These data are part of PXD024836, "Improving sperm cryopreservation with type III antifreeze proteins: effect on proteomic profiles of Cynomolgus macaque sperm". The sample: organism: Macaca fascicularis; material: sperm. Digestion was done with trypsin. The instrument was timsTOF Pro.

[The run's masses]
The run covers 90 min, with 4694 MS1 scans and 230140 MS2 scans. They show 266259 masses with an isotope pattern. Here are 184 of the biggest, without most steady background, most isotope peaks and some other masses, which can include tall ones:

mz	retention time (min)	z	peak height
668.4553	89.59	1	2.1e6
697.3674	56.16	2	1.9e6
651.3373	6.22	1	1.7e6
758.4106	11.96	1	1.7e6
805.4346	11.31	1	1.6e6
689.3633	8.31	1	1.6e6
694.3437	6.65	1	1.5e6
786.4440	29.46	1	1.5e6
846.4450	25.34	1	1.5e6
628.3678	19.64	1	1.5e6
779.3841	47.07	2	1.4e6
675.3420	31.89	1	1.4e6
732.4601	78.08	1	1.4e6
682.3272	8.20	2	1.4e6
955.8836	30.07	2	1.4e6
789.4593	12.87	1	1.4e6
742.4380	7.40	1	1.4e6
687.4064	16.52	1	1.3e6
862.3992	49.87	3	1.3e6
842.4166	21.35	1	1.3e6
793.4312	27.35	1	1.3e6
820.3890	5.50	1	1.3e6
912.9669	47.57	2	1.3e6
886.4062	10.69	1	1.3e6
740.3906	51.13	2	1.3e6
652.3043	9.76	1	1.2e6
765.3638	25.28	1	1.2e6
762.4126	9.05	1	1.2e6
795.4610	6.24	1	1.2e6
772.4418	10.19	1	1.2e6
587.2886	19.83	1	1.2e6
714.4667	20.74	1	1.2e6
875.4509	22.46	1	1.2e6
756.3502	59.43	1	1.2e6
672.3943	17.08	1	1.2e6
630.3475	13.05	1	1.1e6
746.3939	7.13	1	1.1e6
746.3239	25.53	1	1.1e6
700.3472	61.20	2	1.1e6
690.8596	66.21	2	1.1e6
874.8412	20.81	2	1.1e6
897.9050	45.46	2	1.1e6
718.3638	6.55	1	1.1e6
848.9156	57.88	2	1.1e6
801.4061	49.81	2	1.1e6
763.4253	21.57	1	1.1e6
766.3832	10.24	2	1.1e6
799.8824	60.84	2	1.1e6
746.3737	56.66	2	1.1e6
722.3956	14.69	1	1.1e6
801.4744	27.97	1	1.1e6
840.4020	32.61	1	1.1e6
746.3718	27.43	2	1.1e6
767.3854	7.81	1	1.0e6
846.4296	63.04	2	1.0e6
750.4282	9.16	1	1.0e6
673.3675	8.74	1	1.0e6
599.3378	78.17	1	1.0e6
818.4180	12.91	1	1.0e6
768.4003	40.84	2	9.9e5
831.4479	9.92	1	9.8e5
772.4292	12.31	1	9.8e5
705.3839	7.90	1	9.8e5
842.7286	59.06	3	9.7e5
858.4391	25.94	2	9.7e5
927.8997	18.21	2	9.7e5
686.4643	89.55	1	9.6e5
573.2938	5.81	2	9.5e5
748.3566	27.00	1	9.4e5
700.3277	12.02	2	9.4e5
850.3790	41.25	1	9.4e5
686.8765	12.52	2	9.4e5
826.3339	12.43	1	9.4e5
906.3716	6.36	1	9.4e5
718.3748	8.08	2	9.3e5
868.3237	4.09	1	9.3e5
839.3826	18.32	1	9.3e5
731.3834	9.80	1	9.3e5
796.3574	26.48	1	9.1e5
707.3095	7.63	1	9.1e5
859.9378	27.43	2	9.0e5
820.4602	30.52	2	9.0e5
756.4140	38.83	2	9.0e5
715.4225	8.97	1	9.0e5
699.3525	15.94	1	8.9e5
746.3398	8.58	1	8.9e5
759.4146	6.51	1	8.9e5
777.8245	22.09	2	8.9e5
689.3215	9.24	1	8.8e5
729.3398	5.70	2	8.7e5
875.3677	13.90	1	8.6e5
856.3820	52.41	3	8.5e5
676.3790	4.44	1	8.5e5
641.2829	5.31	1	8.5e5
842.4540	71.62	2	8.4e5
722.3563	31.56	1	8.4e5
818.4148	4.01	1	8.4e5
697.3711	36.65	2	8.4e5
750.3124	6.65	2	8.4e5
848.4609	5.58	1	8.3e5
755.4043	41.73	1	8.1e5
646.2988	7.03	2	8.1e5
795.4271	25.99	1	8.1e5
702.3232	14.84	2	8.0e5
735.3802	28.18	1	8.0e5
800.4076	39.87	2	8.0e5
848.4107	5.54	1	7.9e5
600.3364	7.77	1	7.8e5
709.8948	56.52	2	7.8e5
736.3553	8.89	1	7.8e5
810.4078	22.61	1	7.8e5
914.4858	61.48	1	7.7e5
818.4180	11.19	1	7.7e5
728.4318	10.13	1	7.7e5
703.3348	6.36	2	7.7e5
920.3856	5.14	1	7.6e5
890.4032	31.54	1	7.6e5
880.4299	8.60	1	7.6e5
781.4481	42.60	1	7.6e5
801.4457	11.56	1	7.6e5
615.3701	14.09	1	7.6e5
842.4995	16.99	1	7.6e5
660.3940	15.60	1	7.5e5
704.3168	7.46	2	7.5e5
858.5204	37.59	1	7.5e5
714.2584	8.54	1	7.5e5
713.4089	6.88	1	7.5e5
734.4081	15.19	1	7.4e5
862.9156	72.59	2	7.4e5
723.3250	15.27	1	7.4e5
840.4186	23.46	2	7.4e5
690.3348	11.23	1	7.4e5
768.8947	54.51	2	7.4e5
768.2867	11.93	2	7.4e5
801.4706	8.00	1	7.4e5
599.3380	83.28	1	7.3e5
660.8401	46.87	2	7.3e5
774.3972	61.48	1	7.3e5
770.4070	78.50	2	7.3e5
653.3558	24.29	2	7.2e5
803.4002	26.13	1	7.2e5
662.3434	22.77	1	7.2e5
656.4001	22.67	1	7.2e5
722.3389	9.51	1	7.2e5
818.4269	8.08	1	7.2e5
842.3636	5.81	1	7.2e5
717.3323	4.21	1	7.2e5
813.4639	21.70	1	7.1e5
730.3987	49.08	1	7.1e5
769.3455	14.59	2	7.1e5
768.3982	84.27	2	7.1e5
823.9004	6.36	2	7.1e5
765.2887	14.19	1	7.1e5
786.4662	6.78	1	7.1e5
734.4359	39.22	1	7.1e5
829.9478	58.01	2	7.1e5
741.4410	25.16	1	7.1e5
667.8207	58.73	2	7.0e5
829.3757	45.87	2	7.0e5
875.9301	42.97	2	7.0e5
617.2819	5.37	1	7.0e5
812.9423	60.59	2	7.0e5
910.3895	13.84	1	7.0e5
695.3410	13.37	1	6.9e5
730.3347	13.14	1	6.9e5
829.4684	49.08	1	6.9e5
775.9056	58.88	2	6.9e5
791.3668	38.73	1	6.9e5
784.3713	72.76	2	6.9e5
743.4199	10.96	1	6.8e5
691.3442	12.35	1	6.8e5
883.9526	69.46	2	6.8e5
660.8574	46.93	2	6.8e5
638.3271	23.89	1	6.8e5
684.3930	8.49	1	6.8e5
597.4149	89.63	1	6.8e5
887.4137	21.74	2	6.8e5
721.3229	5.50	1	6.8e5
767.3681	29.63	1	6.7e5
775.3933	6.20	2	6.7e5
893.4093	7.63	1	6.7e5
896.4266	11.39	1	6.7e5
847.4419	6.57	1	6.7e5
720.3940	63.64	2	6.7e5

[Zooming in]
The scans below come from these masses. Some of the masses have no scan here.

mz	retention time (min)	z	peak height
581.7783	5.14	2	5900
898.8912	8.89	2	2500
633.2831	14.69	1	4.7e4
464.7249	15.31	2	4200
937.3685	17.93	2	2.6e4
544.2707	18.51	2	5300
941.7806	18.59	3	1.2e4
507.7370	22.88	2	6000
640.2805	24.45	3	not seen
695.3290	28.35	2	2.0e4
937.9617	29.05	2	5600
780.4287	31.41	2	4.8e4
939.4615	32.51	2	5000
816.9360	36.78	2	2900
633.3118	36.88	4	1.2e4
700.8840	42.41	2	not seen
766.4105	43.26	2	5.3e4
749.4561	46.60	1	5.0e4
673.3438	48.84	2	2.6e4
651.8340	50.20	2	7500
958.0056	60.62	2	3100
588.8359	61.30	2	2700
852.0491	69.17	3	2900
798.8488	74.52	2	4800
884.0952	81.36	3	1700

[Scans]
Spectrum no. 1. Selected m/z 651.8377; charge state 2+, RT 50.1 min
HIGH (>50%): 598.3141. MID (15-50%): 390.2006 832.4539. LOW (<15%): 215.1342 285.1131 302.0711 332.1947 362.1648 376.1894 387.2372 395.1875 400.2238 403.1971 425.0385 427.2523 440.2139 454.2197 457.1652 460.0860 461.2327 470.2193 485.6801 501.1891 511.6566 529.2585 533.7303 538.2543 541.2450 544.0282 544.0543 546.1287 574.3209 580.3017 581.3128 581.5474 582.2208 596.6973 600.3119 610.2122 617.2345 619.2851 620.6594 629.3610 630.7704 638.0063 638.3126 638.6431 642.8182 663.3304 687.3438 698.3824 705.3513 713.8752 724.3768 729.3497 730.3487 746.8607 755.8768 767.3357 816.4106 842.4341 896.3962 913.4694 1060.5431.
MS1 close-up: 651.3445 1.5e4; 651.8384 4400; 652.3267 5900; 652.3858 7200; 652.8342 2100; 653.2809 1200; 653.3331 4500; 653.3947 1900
What each peak is:
a_2: 215.1342
int. FAL: 332.1947
b_3: 390.2006
int. PPAE: 395.1875
b_4: 461.2327
b_5: 574.3209
y_6-H2O: 580.3017
y_6: 598.3141
precursor-H2O++: 642.8182
b_6-H2O: 687.3438
b_6: 705.3513
y_7: 729.3497
y_8: 842.4341
y_9: 913.4694
y_10: 1060.5431
Top hit: LEFALMPPAEGK, highly likely, 90%

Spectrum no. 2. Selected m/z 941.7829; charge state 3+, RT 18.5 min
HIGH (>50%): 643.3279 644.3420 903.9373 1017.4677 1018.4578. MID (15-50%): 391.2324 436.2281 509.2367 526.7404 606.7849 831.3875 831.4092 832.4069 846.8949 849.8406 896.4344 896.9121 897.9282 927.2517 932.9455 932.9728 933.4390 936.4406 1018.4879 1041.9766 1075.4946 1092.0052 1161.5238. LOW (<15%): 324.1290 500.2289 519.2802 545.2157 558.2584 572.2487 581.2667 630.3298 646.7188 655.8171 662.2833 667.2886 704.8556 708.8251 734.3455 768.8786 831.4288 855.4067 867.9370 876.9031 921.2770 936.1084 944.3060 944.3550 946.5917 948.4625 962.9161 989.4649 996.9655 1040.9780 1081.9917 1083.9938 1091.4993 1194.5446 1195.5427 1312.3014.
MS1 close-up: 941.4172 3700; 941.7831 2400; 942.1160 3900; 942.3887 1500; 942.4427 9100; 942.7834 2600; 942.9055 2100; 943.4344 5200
What each peak is:
int. PPPV: 391.2324
b_4: 436.2281
b_11-H2O++: 500.2289
b_11++: 509.2367
y_11-NH3++: 572.2487
y_6: 643.3279
y_13++: 708.8251
b_8: 734.3455
b_9: 831.4092
y_8: 831.4288
b_17++: 832.4069
y_16-NH3++: 846.8949
y_16++: 855.4067
b_18++: 896.9121
y_17++: 903.9373
precursor-NH3+++: 936.1084
precursor-NH3+++ M+1: 936.4406
a_11: 989.4649
b_20++: 996.9655
b_11: 1017.4677
b_22-H2O++: 1081.9917
b_13-NH3: 1194.5446
b_24-NH3++: 1195.5427
Top hit: HVAQPGSGPGEPPPVQQEAESTPEAQAK, highly likely, 90%

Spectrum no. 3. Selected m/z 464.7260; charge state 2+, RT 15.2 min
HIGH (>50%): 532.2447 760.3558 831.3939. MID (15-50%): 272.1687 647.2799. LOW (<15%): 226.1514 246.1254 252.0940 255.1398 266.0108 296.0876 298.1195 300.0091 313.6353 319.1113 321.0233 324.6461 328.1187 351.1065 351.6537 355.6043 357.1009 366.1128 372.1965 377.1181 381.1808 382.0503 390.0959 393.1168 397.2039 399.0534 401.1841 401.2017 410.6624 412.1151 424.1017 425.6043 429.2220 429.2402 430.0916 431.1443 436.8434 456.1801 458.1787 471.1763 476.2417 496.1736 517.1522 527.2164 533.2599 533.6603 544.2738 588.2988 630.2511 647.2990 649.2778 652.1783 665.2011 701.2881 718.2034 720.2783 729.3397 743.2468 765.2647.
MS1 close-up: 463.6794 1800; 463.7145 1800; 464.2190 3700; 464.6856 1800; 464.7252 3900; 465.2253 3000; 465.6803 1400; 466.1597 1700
What each peak is:
y_2-NH3: 255.1398
y_2: 272.1687
b_4: 397.2039
y_4: 532.2447
y_5-NH3: 630.2511
y_5: 647.2799
y_6: 760.3558
y_7: 831.3939
Top hit: PALDMEPR, almost certain, 99%

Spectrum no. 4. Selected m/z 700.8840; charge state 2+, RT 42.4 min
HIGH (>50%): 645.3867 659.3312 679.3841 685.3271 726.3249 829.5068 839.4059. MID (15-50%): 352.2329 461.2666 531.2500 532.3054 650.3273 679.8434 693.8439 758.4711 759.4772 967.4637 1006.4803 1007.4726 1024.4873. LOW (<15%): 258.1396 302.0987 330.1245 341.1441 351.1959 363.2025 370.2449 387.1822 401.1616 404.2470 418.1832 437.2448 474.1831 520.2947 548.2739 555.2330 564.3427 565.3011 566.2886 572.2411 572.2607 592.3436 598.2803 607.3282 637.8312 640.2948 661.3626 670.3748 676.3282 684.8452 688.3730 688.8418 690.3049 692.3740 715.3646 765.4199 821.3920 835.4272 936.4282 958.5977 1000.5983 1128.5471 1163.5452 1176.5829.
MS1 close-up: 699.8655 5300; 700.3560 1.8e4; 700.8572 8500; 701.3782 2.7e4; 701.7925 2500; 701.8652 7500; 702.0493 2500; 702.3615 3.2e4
What each peak is:
int. SGL: 258.1396
b_3: 330.1245
b_4: 401.1616
y_4: 404.2470
y_5: 461.2666
y_6: 532.3054
b_5-NH3: 555.2330
b_5: 572.2607
y_7: 645.3867
precursor-NH3++: 692.3740
y_8: 758.4711
y_9: 829.5068
y_10: 1000.5983
Top hit: VDDAK[+43.0058]ALIAGSGLK, highly likely, 90%

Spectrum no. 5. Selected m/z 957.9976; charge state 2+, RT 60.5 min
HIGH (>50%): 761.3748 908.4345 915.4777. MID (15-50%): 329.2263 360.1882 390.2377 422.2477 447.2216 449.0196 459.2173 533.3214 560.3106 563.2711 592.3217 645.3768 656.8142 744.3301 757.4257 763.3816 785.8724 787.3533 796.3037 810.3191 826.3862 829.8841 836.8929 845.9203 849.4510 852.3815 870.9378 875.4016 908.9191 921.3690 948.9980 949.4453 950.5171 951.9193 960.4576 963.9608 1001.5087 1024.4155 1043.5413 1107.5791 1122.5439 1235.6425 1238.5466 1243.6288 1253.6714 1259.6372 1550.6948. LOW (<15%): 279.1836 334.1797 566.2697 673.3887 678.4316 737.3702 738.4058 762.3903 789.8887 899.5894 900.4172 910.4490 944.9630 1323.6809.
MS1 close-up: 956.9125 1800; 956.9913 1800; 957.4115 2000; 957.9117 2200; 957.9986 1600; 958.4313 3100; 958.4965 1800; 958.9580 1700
What each peak is:
b_3: 390.2377
y_4-NH3: 459.2173
y_5: 563.2711
b_5: 592.3217
y_7-NH3: 744.3301
y_7: 761.3748
y_8: 908.4345
precursor-NH3++: 948.9980
y_10: 1122.5439
y_11: 1235.6425
Top hit: LIYTTSLTLFPTSNNTK with an M+1 precursor, about even, 60%

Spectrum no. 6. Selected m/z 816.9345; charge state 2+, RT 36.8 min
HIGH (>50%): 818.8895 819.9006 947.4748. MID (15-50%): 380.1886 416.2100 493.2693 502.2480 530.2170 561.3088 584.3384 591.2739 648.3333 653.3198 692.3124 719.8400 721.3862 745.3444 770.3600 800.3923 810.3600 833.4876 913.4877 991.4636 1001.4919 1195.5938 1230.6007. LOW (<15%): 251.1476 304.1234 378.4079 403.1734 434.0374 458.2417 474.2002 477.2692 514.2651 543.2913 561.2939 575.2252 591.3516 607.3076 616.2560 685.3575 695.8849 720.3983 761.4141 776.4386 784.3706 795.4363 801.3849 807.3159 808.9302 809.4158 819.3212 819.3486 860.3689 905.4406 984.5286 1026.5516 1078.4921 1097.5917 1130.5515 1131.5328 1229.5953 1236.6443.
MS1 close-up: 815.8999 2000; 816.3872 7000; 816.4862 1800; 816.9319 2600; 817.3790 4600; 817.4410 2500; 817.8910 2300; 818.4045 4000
What each peak is:
b_3: 380.1886
b_4: 493.2693
b_5: 607.3076
y_11++: 695.8849
b_6: 720.3983
b_12-NH3++: 721.3862
y_6: 800.3923
b_7: 833.4876
y_7: 913.4877
y_8: 1026.5516
y_10-NH3: 1236.6443
Top hit: ELHINLIPNK[+43.0058]QDR, highly likely, 90%

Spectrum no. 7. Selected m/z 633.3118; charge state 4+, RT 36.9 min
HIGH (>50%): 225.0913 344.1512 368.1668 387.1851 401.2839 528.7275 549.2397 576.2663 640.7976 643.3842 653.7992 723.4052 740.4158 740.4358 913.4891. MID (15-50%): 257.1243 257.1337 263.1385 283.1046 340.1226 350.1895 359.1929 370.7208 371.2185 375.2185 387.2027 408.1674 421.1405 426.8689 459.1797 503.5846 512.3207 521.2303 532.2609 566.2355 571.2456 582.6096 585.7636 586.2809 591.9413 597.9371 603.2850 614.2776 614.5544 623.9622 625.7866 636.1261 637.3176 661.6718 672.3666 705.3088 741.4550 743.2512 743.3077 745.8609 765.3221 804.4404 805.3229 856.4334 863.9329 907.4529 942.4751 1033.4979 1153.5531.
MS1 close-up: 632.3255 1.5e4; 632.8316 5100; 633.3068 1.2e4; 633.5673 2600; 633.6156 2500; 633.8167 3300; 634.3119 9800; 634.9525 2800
What each peak is:
int. AQG: 257.1243
a_2: 257.1337
int. SHD: 340.1226
b_3-H2O: 368.1668
y_6++: 370.7208
y_3: 401.2839
y_4-NH3: 512.3207
b_9++: 528.7275
b_4: 549.2397
b_10-H2O++: 576.2663
y_5: 643.3842
b_11++: 653.7992
y_12-H2O++: 672.3666
y_6-NH3: 723.4052
y_6: 740.4358
b_13++: 745.8609
y_16++: 907.4529
Top hit: HFTYPASHDLHLAQGDPNQLLR, highly likely, 90%

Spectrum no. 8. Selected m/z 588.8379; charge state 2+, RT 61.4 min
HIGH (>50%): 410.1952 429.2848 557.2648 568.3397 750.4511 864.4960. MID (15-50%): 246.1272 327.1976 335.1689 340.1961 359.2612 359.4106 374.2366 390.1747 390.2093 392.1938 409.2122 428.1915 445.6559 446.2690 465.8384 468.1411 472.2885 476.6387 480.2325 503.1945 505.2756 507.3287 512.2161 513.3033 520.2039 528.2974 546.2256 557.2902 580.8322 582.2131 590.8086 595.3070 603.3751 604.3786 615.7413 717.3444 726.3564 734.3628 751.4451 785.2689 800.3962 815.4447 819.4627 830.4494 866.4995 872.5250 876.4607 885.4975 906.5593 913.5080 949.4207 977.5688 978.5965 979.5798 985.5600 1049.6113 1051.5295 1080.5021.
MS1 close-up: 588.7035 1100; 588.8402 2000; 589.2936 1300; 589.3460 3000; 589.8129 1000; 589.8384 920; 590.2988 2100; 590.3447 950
What each peak is:
y_3: 359.2612
int. FPF: 392.1938
b_4-H2O: 409.2122
b_4-NH3: 410.1952
int. FPFL: 505.2756
b_5-NH3: 557.2648
y_5: 603.3751
y_6: 750.4511
b_7-H2O: 800.3962
y_7: 864.4960
b_8-H2O: 913.5080
y_8: 977.5688
Top hit: QAINFPFLVK, almost certain, 99%

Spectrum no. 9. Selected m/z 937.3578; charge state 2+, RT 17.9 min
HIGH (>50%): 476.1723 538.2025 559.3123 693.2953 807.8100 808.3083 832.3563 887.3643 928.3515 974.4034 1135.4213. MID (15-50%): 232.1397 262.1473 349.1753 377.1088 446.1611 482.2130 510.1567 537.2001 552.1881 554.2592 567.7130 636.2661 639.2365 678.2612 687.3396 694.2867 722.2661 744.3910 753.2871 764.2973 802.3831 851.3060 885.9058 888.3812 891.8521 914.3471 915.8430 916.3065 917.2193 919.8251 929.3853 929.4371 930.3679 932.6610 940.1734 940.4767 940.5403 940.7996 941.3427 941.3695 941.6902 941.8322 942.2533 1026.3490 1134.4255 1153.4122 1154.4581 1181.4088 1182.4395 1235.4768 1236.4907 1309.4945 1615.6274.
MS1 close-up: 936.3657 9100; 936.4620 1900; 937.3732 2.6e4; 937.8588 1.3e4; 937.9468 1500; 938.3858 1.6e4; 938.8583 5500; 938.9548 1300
What each peak is:
y_2: 262.1473
int. C[+57.0215]SE: 377.1088
b_4: 476.1723
y_4: 537.2001
y_10++: 567.7130
y_5: 636.2661
b_5: 639.2365
y_6: 693.2953
b_6-H2O: 722.2661
y_13++: 764.2973
y_14++: 807.8100
y_14++ M+1: 808.3083
y_8: 887.3643
precursor-H2O++: 928.3515
y_9: 974.4034
b_9-H2O: 1026.3490
y_10: 1134.4255
b_10: 1181.4088
y_11: 1235.4768
y_11 M+1: 1236.4907
Top hit: VC[+57.0215]SEYTC[+57.0215]SGHGVC[+57.0215]DSR, almost certain, 99%

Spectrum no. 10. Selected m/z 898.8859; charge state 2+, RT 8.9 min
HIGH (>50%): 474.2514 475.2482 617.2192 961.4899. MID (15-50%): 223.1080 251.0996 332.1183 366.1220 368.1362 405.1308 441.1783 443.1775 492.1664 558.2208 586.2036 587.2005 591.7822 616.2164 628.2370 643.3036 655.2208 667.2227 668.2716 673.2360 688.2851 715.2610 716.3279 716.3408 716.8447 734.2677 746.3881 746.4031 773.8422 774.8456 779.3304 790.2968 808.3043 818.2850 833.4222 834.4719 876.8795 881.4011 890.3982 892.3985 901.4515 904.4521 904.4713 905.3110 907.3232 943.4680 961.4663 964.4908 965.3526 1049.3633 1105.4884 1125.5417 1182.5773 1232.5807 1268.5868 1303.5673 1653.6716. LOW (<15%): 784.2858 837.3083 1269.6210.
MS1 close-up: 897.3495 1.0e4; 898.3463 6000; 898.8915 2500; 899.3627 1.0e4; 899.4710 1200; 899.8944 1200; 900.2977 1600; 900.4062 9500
What each peak is:
a_2: 223.1080
b_2: 251.0996
b_3: 366.1220
y_4: 474.2514
b_5: 616.2164
b_6-H2O: 655.2208
b_6: 673.2360
y_14++: 716.3408
y_14++ M+1: 716.8447
y_7: 746.4031
y_15++: 773.8422
b_7-H2O: 818.2850
y_8: 833.4222
precursor-NH3++: 890.3982
y_9: 904.4713
y_10-H2O: 943.4680
y_10: 961.4899
y_13: 1268.5868
Top hit: SYDYSGYGASSGKPTEK, highly likely, 90%

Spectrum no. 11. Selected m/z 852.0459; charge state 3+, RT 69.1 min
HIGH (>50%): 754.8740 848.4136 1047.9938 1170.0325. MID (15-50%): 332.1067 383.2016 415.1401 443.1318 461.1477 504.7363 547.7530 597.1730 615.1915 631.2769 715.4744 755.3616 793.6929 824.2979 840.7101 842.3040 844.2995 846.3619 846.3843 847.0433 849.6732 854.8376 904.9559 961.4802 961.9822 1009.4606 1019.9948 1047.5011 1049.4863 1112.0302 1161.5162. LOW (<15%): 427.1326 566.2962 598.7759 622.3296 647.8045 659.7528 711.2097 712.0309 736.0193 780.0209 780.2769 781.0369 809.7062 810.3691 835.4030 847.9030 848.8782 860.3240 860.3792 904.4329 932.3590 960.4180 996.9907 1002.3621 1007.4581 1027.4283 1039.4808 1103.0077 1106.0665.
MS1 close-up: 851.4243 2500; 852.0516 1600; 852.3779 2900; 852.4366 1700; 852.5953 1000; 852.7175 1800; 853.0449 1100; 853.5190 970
What each peak is:
b_3: 332.1067
b_4-H2O: 443.1318
b_4: 461.1477
y_10++: 547.7530
b_6-H2O: 615.1915
y_12++: 647.8045
y_14++: 754.8740
y_21+++: 780.0209
b_8-H2O: 842.3040
precursor-NH3+++: 846.3843
y_15++: 847.9030
b_8: 860.3240
y_17++: 961.4802
y_9: 1007.4581
y_19++: 1047.5011
y_19++ M+1: 1047.9938
y_20-H2O++: 1103.0077
y_20++: 1112.0302
Top hit: ESDEGDNLWTLLSSPSTHHIGVC[+57.0215], highly likely, 85%

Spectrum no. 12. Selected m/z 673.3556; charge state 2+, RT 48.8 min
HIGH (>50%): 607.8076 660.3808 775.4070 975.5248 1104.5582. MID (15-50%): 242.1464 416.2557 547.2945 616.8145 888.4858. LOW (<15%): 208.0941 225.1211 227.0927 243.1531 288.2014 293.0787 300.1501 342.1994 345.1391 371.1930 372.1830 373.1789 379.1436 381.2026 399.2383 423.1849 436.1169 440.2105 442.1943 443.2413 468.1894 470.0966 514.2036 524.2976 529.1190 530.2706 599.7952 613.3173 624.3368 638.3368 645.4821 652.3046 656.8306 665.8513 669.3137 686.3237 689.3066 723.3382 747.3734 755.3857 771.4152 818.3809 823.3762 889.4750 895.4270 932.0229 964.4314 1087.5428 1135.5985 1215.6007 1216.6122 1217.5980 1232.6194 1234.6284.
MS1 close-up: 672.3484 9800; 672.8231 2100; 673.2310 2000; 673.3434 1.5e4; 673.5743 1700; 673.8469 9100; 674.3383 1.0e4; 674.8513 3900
What each peak is:
b_2-NH3: 225.1211
b_2: 242.1464
y_2: 288.2014
int. LDL: 342.1994
int. QES: 345.1391
b_3: 371.1930
y_3-NH3: 399.2383
y_3: 416.2557
b_4-H2O: 440.2105
y_4-NH3: 530.2706
y_4: 547.2945
y_10-H2O++: 607.8076
y_10++: 616.8145
y_5: 660.3808
b_6-NH3: 669.3137
b_6: 686.3237
y_6: 775.4070
y_7: 888.4858
y_8: 975.5248
y_9-NH3: 1087.5428
y_9: 1104.5582
y_10-NH3: 1215.6007
y_10: 1232.6194
Top hit: IQESLDLMQLR, almost certain, 99%

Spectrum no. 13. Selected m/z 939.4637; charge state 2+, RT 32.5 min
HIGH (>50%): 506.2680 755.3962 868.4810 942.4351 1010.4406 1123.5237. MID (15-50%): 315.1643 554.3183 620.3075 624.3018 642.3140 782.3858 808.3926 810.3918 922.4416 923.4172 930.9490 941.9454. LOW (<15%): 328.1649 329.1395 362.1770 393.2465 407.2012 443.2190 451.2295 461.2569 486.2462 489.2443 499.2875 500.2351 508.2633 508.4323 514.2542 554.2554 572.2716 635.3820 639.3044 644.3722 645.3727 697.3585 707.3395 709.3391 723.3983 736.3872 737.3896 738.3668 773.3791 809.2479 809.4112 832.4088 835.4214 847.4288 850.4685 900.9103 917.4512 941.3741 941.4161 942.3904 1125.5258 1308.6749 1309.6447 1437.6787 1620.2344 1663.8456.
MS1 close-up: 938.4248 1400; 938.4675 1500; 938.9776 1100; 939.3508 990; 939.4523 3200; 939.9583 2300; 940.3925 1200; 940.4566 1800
What each peak is:
b_3: 315.1643
b_4: 443.2190
y_4-NH3: 489.2443
y_4: 506.2680
b_5-NH3: 554.2554
y_5: 620.3075
b_6-H2O: 624.3018
b_6: 642.3140
y_6: 707.3395
y_13-H2O++: 709.3391
b_7-H2O: 737.3896
b_7-NH3: 738.3668
b_7: 755.3962
y_14-H2O++: 773.3791
y_14++: 782.3858
y_7: 808.3926
b_8-H2O: 850.4685
b_8: 868.4810
y_8: 923.4172
precursor-NH3++: 930.9490
y_9: 1010.4406
y_10: 1123.5237
Top hit: SQVQQALLSDTSNPAYR, almost certain, 99%

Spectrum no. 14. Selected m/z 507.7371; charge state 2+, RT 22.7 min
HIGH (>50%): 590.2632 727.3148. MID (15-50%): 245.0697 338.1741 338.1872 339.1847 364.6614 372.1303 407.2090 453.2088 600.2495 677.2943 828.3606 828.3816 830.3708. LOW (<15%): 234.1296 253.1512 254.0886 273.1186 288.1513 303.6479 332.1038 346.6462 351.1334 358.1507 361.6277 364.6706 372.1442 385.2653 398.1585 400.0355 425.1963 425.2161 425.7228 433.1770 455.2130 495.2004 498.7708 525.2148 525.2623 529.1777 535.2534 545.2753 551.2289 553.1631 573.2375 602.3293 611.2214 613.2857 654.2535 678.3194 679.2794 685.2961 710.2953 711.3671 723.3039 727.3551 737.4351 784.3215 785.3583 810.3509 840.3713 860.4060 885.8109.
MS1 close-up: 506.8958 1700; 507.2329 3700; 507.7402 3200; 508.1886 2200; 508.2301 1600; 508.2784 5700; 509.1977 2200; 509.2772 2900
What each peak is:
b_3: 288.1513
y_2: 338.1872
b_4-H2O: 407.2090
b_4: 425.2161
y_3: 453.2088
y_7-H2O++: 455.2130
y_4-NH3: 573.2375
y_4: 590.2632
b_6: 677.2943
y_5-NH3: 710.2953
y_5: 727.3148
y_6-H2O: 810.3509
y_6: 828.3816
b_7: 840.3713
Top hit: SVTHHDYR, almost certain, 99%

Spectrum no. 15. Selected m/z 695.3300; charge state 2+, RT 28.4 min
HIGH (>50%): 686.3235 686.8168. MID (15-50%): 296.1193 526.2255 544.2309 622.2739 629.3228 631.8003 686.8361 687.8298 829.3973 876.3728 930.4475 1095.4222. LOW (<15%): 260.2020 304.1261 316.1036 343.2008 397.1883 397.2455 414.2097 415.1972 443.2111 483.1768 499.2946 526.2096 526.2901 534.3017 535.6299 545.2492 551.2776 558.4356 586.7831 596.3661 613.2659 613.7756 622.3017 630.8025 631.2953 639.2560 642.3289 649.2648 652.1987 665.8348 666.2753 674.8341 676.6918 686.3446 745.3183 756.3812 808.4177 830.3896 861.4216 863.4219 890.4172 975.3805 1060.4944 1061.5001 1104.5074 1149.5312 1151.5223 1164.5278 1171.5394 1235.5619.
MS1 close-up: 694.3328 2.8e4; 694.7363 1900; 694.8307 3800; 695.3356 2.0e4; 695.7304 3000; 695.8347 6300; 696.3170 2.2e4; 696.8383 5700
What each peak is:
y_2: 260.2020
b_3-NH3: 296.1193
y_3: 397.2455
y_7++: 415.1972
int. DTEH: 483.1768
y_4: 526.2901
b_5-NH3: 544.2309
b_11-H2O++: 613.2659
b_11-NH3++: 613.7756
b_11++: 622.2739
y_11-H2O++: 622.3017
y_11++: 631.2953
precursor-H2O++: 686.3235
precursor-NH3++: 686.8168
b_7-H2O: 745.3183
y_7: 829.3973
y_8: 930.4475
b_9-H2O: 975.3805
y_9-NH3: 1060.4944
y_9-NH3 M+1: 1061.5001
y_10: 1164.5278
Top hit: QPSFTSDTEHLK, almost certain, 99%

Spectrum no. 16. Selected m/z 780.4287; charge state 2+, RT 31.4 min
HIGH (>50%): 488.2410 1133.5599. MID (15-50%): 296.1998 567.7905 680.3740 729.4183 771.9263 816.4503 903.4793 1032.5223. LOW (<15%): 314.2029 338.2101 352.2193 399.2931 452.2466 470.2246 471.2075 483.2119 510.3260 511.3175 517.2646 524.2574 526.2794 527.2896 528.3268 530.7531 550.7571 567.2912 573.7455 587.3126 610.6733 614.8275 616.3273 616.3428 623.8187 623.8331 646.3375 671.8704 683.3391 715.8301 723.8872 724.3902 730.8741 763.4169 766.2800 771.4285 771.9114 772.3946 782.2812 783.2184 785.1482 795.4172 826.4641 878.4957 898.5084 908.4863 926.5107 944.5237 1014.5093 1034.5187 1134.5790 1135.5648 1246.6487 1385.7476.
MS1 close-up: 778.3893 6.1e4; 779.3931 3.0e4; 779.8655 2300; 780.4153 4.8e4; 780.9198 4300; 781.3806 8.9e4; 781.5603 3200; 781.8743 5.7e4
What each peak is:
b_3-H2O: 296.1998
b_3: 314.2029
y_8++: 452.2466
y_4-H2O: 470.2246
y_4-NH3: 471.2075
y_4: 488.2410
b_5-H2O: 510.3260
b_5: 528.3268
y_10++: 567.2912
y_11-H2O++: 614.8275
y_5: 616.3428
y_11++: 623.8331
y_12-NH3++: 671.8704
y_12++: 680.3740
y_13++: 723.8872
y_13++ M+1: 724.3902
y_6: 729.4183
precursor-H2O++: 771.4285
precursor-NH3++: 771.9263
y_7: 816.4503
y_8: 903.4793
b_9-H2O: 926.5107
b_9: 944.5237
y_9-H2O: 1014.5093
y_9: 1032.5223
y_10: 1133.5599
y_11: 1246.6487
b_13: 1385.7476
Top hit: ISLLTESSLKPTDR, almost certain, 99%

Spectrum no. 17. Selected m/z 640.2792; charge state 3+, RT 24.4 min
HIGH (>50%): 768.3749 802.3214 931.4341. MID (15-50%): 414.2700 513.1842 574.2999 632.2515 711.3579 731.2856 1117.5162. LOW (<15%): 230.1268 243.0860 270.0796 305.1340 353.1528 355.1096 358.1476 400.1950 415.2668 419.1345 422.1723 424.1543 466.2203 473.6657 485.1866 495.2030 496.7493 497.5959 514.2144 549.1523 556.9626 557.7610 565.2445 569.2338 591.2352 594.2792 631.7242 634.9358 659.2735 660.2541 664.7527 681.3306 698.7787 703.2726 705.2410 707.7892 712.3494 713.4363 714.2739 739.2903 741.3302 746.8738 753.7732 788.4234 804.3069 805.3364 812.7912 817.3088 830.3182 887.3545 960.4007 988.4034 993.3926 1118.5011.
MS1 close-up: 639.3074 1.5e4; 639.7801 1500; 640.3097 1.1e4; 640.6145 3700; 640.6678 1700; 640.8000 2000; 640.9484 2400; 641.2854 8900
What each peak is:
b_3: 353.1528
int. YGH: 358.1476
y_4: 414.2700
y_8++: 466.2203
a_4: 485.1866
b_4: 513.1842
y_5: 574.2999
a_5: 632.2515
b_5: 660.2541
b_11-NH3++: 664.7527
y_6: 711.3579
b_6-NH3: 714.2739
b_6: 731.2856
y_7: 768.3749
b_7: 802.3214
b_14++: 830.3182
y_8: 931.4341
a_8: 960.4007
b_8: 988.4034
y_9: 1117.5162
Top hit: HSQC[+57.0215]FAAWYGHC[+57.0215]PGLK, almost certain, 99%

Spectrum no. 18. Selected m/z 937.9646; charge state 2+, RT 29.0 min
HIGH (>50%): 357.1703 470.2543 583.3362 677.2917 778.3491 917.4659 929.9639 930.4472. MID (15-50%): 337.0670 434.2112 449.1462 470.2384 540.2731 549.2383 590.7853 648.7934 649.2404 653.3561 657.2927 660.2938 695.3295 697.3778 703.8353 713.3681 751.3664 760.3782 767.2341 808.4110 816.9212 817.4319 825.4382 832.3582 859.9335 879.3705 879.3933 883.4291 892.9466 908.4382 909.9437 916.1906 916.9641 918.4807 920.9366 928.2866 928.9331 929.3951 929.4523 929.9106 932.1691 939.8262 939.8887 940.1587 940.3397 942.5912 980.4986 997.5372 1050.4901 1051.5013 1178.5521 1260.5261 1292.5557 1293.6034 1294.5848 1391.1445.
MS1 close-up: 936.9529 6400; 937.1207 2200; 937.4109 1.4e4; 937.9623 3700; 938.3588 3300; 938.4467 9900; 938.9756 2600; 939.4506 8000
What each peak is:
b_3: 357.1703
y_3: 434.2112
b_4: 470.2543
y_4: 549.2383
b_5: 583.3362
y_5: 677.2917
b_6: 697.3778
y_12-NH3++: 751.3664
y_6: 778.3491
b_7-NH3: 808.4110
b_7: 825.4382
y_7: 879.3933
precursor-NH3++: 929.4523
y_8: 1050.4901
y_9: 1178.5521
Top hit: NEILLNQK[+43.0058]TTQDVC[+57.0215]R, highly likely, 90%

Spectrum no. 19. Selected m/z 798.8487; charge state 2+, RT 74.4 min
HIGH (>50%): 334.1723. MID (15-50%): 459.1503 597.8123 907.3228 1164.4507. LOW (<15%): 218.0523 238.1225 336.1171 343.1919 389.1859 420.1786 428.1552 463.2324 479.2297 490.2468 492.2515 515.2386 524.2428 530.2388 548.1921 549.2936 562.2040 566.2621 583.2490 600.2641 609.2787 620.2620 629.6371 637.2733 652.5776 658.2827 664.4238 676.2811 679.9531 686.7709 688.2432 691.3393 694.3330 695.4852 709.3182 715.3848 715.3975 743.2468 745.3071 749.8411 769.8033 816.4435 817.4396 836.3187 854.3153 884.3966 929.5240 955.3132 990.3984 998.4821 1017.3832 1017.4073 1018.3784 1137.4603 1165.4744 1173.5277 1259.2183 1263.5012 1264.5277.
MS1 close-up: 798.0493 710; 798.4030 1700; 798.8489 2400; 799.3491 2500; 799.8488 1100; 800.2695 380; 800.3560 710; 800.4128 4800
What each peak is:
y_3: 334.1723
b_6: 637.2733
b_7-H2O: 676.2811
b_8-H2O: 836.3187
b_9: 1017.4073
b_10: 1164.4507
Top hit: EVGTSYGC[+57.0215]YFVPAF, more likely than not, 70%

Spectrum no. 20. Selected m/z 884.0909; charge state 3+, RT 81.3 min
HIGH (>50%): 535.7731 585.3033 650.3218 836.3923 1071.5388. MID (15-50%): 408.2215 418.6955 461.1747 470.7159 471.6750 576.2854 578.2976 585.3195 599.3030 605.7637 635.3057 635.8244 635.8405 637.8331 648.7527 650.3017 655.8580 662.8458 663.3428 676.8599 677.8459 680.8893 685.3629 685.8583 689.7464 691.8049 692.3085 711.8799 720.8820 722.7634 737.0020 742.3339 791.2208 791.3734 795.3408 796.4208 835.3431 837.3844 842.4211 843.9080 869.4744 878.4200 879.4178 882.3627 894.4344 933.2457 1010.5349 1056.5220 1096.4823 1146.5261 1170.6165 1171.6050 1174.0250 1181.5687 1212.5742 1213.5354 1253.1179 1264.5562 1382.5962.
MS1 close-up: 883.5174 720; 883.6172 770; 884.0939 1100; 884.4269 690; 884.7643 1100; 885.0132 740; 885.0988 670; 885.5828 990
What each peak is:
y_3: 408.2215
y_6++: 418.6955
b_8-NH3++: 470.7159
b_9++: 535.7731
b_10++: 585.3033
y_9++: 605.7637
y_5: 650.3218
b_12-NH3++: 676.8599
b_12++: 685.3629
b_12++ M+1: 685.8583
y_11++: 691.8049
y_11++ M+1: 692.3085
b_13-H2O++: 711.8799
b_13++: 720.8820
y_6: 836.3923
b_15++: 842.4211
precursor-NH3+++: 878.4200
y_8: 1096.4823
y_11: 1382.5962
Top hit: LRDDTENLLVVTANEMWNQFNK, highly likely, 90%

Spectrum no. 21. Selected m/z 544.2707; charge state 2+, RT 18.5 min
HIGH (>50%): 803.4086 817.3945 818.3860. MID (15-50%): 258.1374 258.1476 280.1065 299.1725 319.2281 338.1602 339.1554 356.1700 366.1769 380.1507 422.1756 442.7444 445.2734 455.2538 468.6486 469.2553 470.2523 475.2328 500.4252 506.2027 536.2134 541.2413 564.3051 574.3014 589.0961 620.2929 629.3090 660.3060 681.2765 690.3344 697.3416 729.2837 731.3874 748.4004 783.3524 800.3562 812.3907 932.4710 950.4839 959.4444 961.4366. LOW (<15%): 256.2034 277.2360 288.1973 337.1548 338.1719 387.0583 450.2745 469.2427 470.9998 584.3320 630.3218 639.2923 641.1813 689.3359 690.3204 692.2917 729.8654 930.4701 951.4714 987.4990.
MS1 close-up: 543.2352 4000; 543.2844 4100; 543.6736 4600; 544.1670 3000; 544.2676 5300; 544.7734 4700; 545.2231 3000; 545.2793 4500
What each peak is:
y_2-H2O: 258.1476
b_3-H2O: 338.1602
b_3: 356.1700
b_4: 469.2553
y_4: 506.2027
y_7: 803.4086
b_7: 812.3907
y_8-H2O: 932.4710
y_8: 950.4839
Top hit: HFALIDDEK, almost certain, 99%

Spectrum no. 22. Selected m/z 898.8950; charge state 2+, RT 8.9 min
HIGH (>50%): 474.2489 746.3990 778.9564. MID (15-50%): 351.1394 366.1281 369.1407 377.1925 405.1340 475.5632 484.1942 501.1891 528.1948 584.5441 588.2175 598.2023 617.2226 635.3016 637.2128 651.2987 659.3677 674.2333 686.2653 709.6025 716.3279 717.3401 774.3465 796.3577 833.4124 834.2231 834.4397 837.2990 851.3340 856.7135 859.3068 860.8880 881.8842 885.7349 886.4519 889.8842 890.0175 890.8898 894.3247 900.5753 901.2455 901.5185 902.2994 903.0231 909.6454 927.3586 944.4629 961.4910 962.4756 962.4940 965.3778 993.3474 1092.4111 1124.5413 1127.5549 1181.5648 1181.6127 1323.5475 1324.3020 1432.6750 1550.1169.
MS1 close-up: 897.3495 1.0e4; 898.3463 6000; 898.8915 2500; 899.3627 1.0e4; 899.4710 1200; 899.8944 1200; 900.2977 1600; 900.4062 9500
Same precursor as scan 10 and at about the same time. Recurring here: that scan's b_3, y_4, y_7, y_10 and y_14++.
What each peak is:
b_3: 366.1281
y_4: 474.2489
b_5-H2O: 598.2023
y_6: 659.3677
y_14++: 716.3279
y_7: 746.3990
y_9-H2O: 886.4519
precursor-H2O++: 889.8842
y_10-NH3: 944.4629
y_10: 961.4910
y_11: 1124.5413
y_12: 1181.5648
b_13: 1323.5475
Top hit: SYDYSGYGASSGKPTEK, highly likely, 90%

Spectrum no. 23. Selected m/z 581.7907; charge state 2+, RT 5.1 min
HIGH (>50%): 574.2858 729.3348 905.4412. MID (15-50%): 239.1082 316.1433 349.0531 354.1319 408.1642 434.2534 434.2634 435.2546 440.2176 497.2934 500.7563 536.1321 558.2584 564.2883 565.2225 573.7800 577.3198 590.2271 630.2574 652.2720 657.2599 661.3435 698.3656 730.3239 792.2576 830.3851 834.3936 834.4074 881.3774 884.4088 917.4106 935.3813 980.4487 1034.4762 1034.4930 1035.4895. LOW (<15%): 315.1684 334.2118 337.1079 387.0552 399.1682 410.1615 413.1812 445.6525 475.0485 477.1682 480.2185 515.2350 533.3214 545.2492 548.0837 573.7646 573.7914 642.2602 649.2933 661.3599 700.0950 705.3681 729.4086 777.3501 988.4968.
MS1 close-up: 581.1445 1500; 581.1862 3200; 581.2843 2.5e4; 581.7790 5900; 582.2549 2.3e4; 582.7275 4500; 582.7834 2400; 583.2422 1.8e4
What each peak is:
y_4: 434.2634
b_4-H2O: 440.2176
b_5: 515.2350
y_5: 533.3214
b_6: 630.2574
y_7: 705.3681
b_7: 729.3348
b_8: 830.3851
y_8: 834.4074
y_9: 905.4412
b_9: 917.4106
y_10: 1034.4930
y_10 M+1: 1035.4895
Top hit: KEAEGDVTSVK, highly likely, 90%

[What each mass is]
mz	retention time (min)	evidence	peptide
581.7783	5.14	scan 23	KEAEGDVTSVK
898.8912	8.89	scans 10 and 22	SYDYSGYGASSGKPTEK
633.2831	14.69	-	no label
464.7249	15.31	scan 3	PALDMEPR
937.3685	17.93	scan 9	VC[+57.0215]SEYTC[+57.0215]SGHGVC[+57.0215]DSR
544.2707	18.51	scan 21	HFALIDDEK
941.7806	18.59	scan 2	HVAQPGSGPGEPPPVQQEAESTPEAQAK
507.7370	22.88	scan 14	SVTHHDYR
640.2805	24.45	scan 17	HSQC[+57.0215]FAAWYGHC[+57.0215]PGLK
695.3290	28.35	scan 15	QPSFTSDTEHLK
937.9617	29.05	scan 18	NEILLNQK[+43.0058]TTQDVC[+57.0215]R
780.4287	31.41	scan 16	ISLLTESSLKPTDR
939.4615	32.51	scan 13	SQVQQALLSDTSNPAYR
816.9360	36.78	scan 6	ELHINLIPNK[+43.0058]QDR
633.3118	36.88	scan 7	HFTYPASHDLHLAQGDPNQLLR
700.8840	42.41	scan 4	VDDAK[+43.0058]ALIAGSGLK
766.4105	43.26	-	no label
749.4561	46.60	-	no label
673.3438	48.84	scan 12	IQESLDLMQLR
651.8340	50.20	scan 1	LEFALMPPAEGK
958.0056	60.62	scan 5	LIYTTSLTLFPTSNNTK with an M+1 precursor (uncertain)
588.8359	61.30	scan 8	QAINFPFLVK
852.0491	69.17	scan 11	ESDEGDNLWTLLSSPSTHHIGVC[+57.0215]
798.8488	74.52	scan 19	EVGTSYGC[+57.0215]YFVPAF (uncertain)
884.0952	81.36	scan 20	LRDDTENLLVVTANEMWNQFNK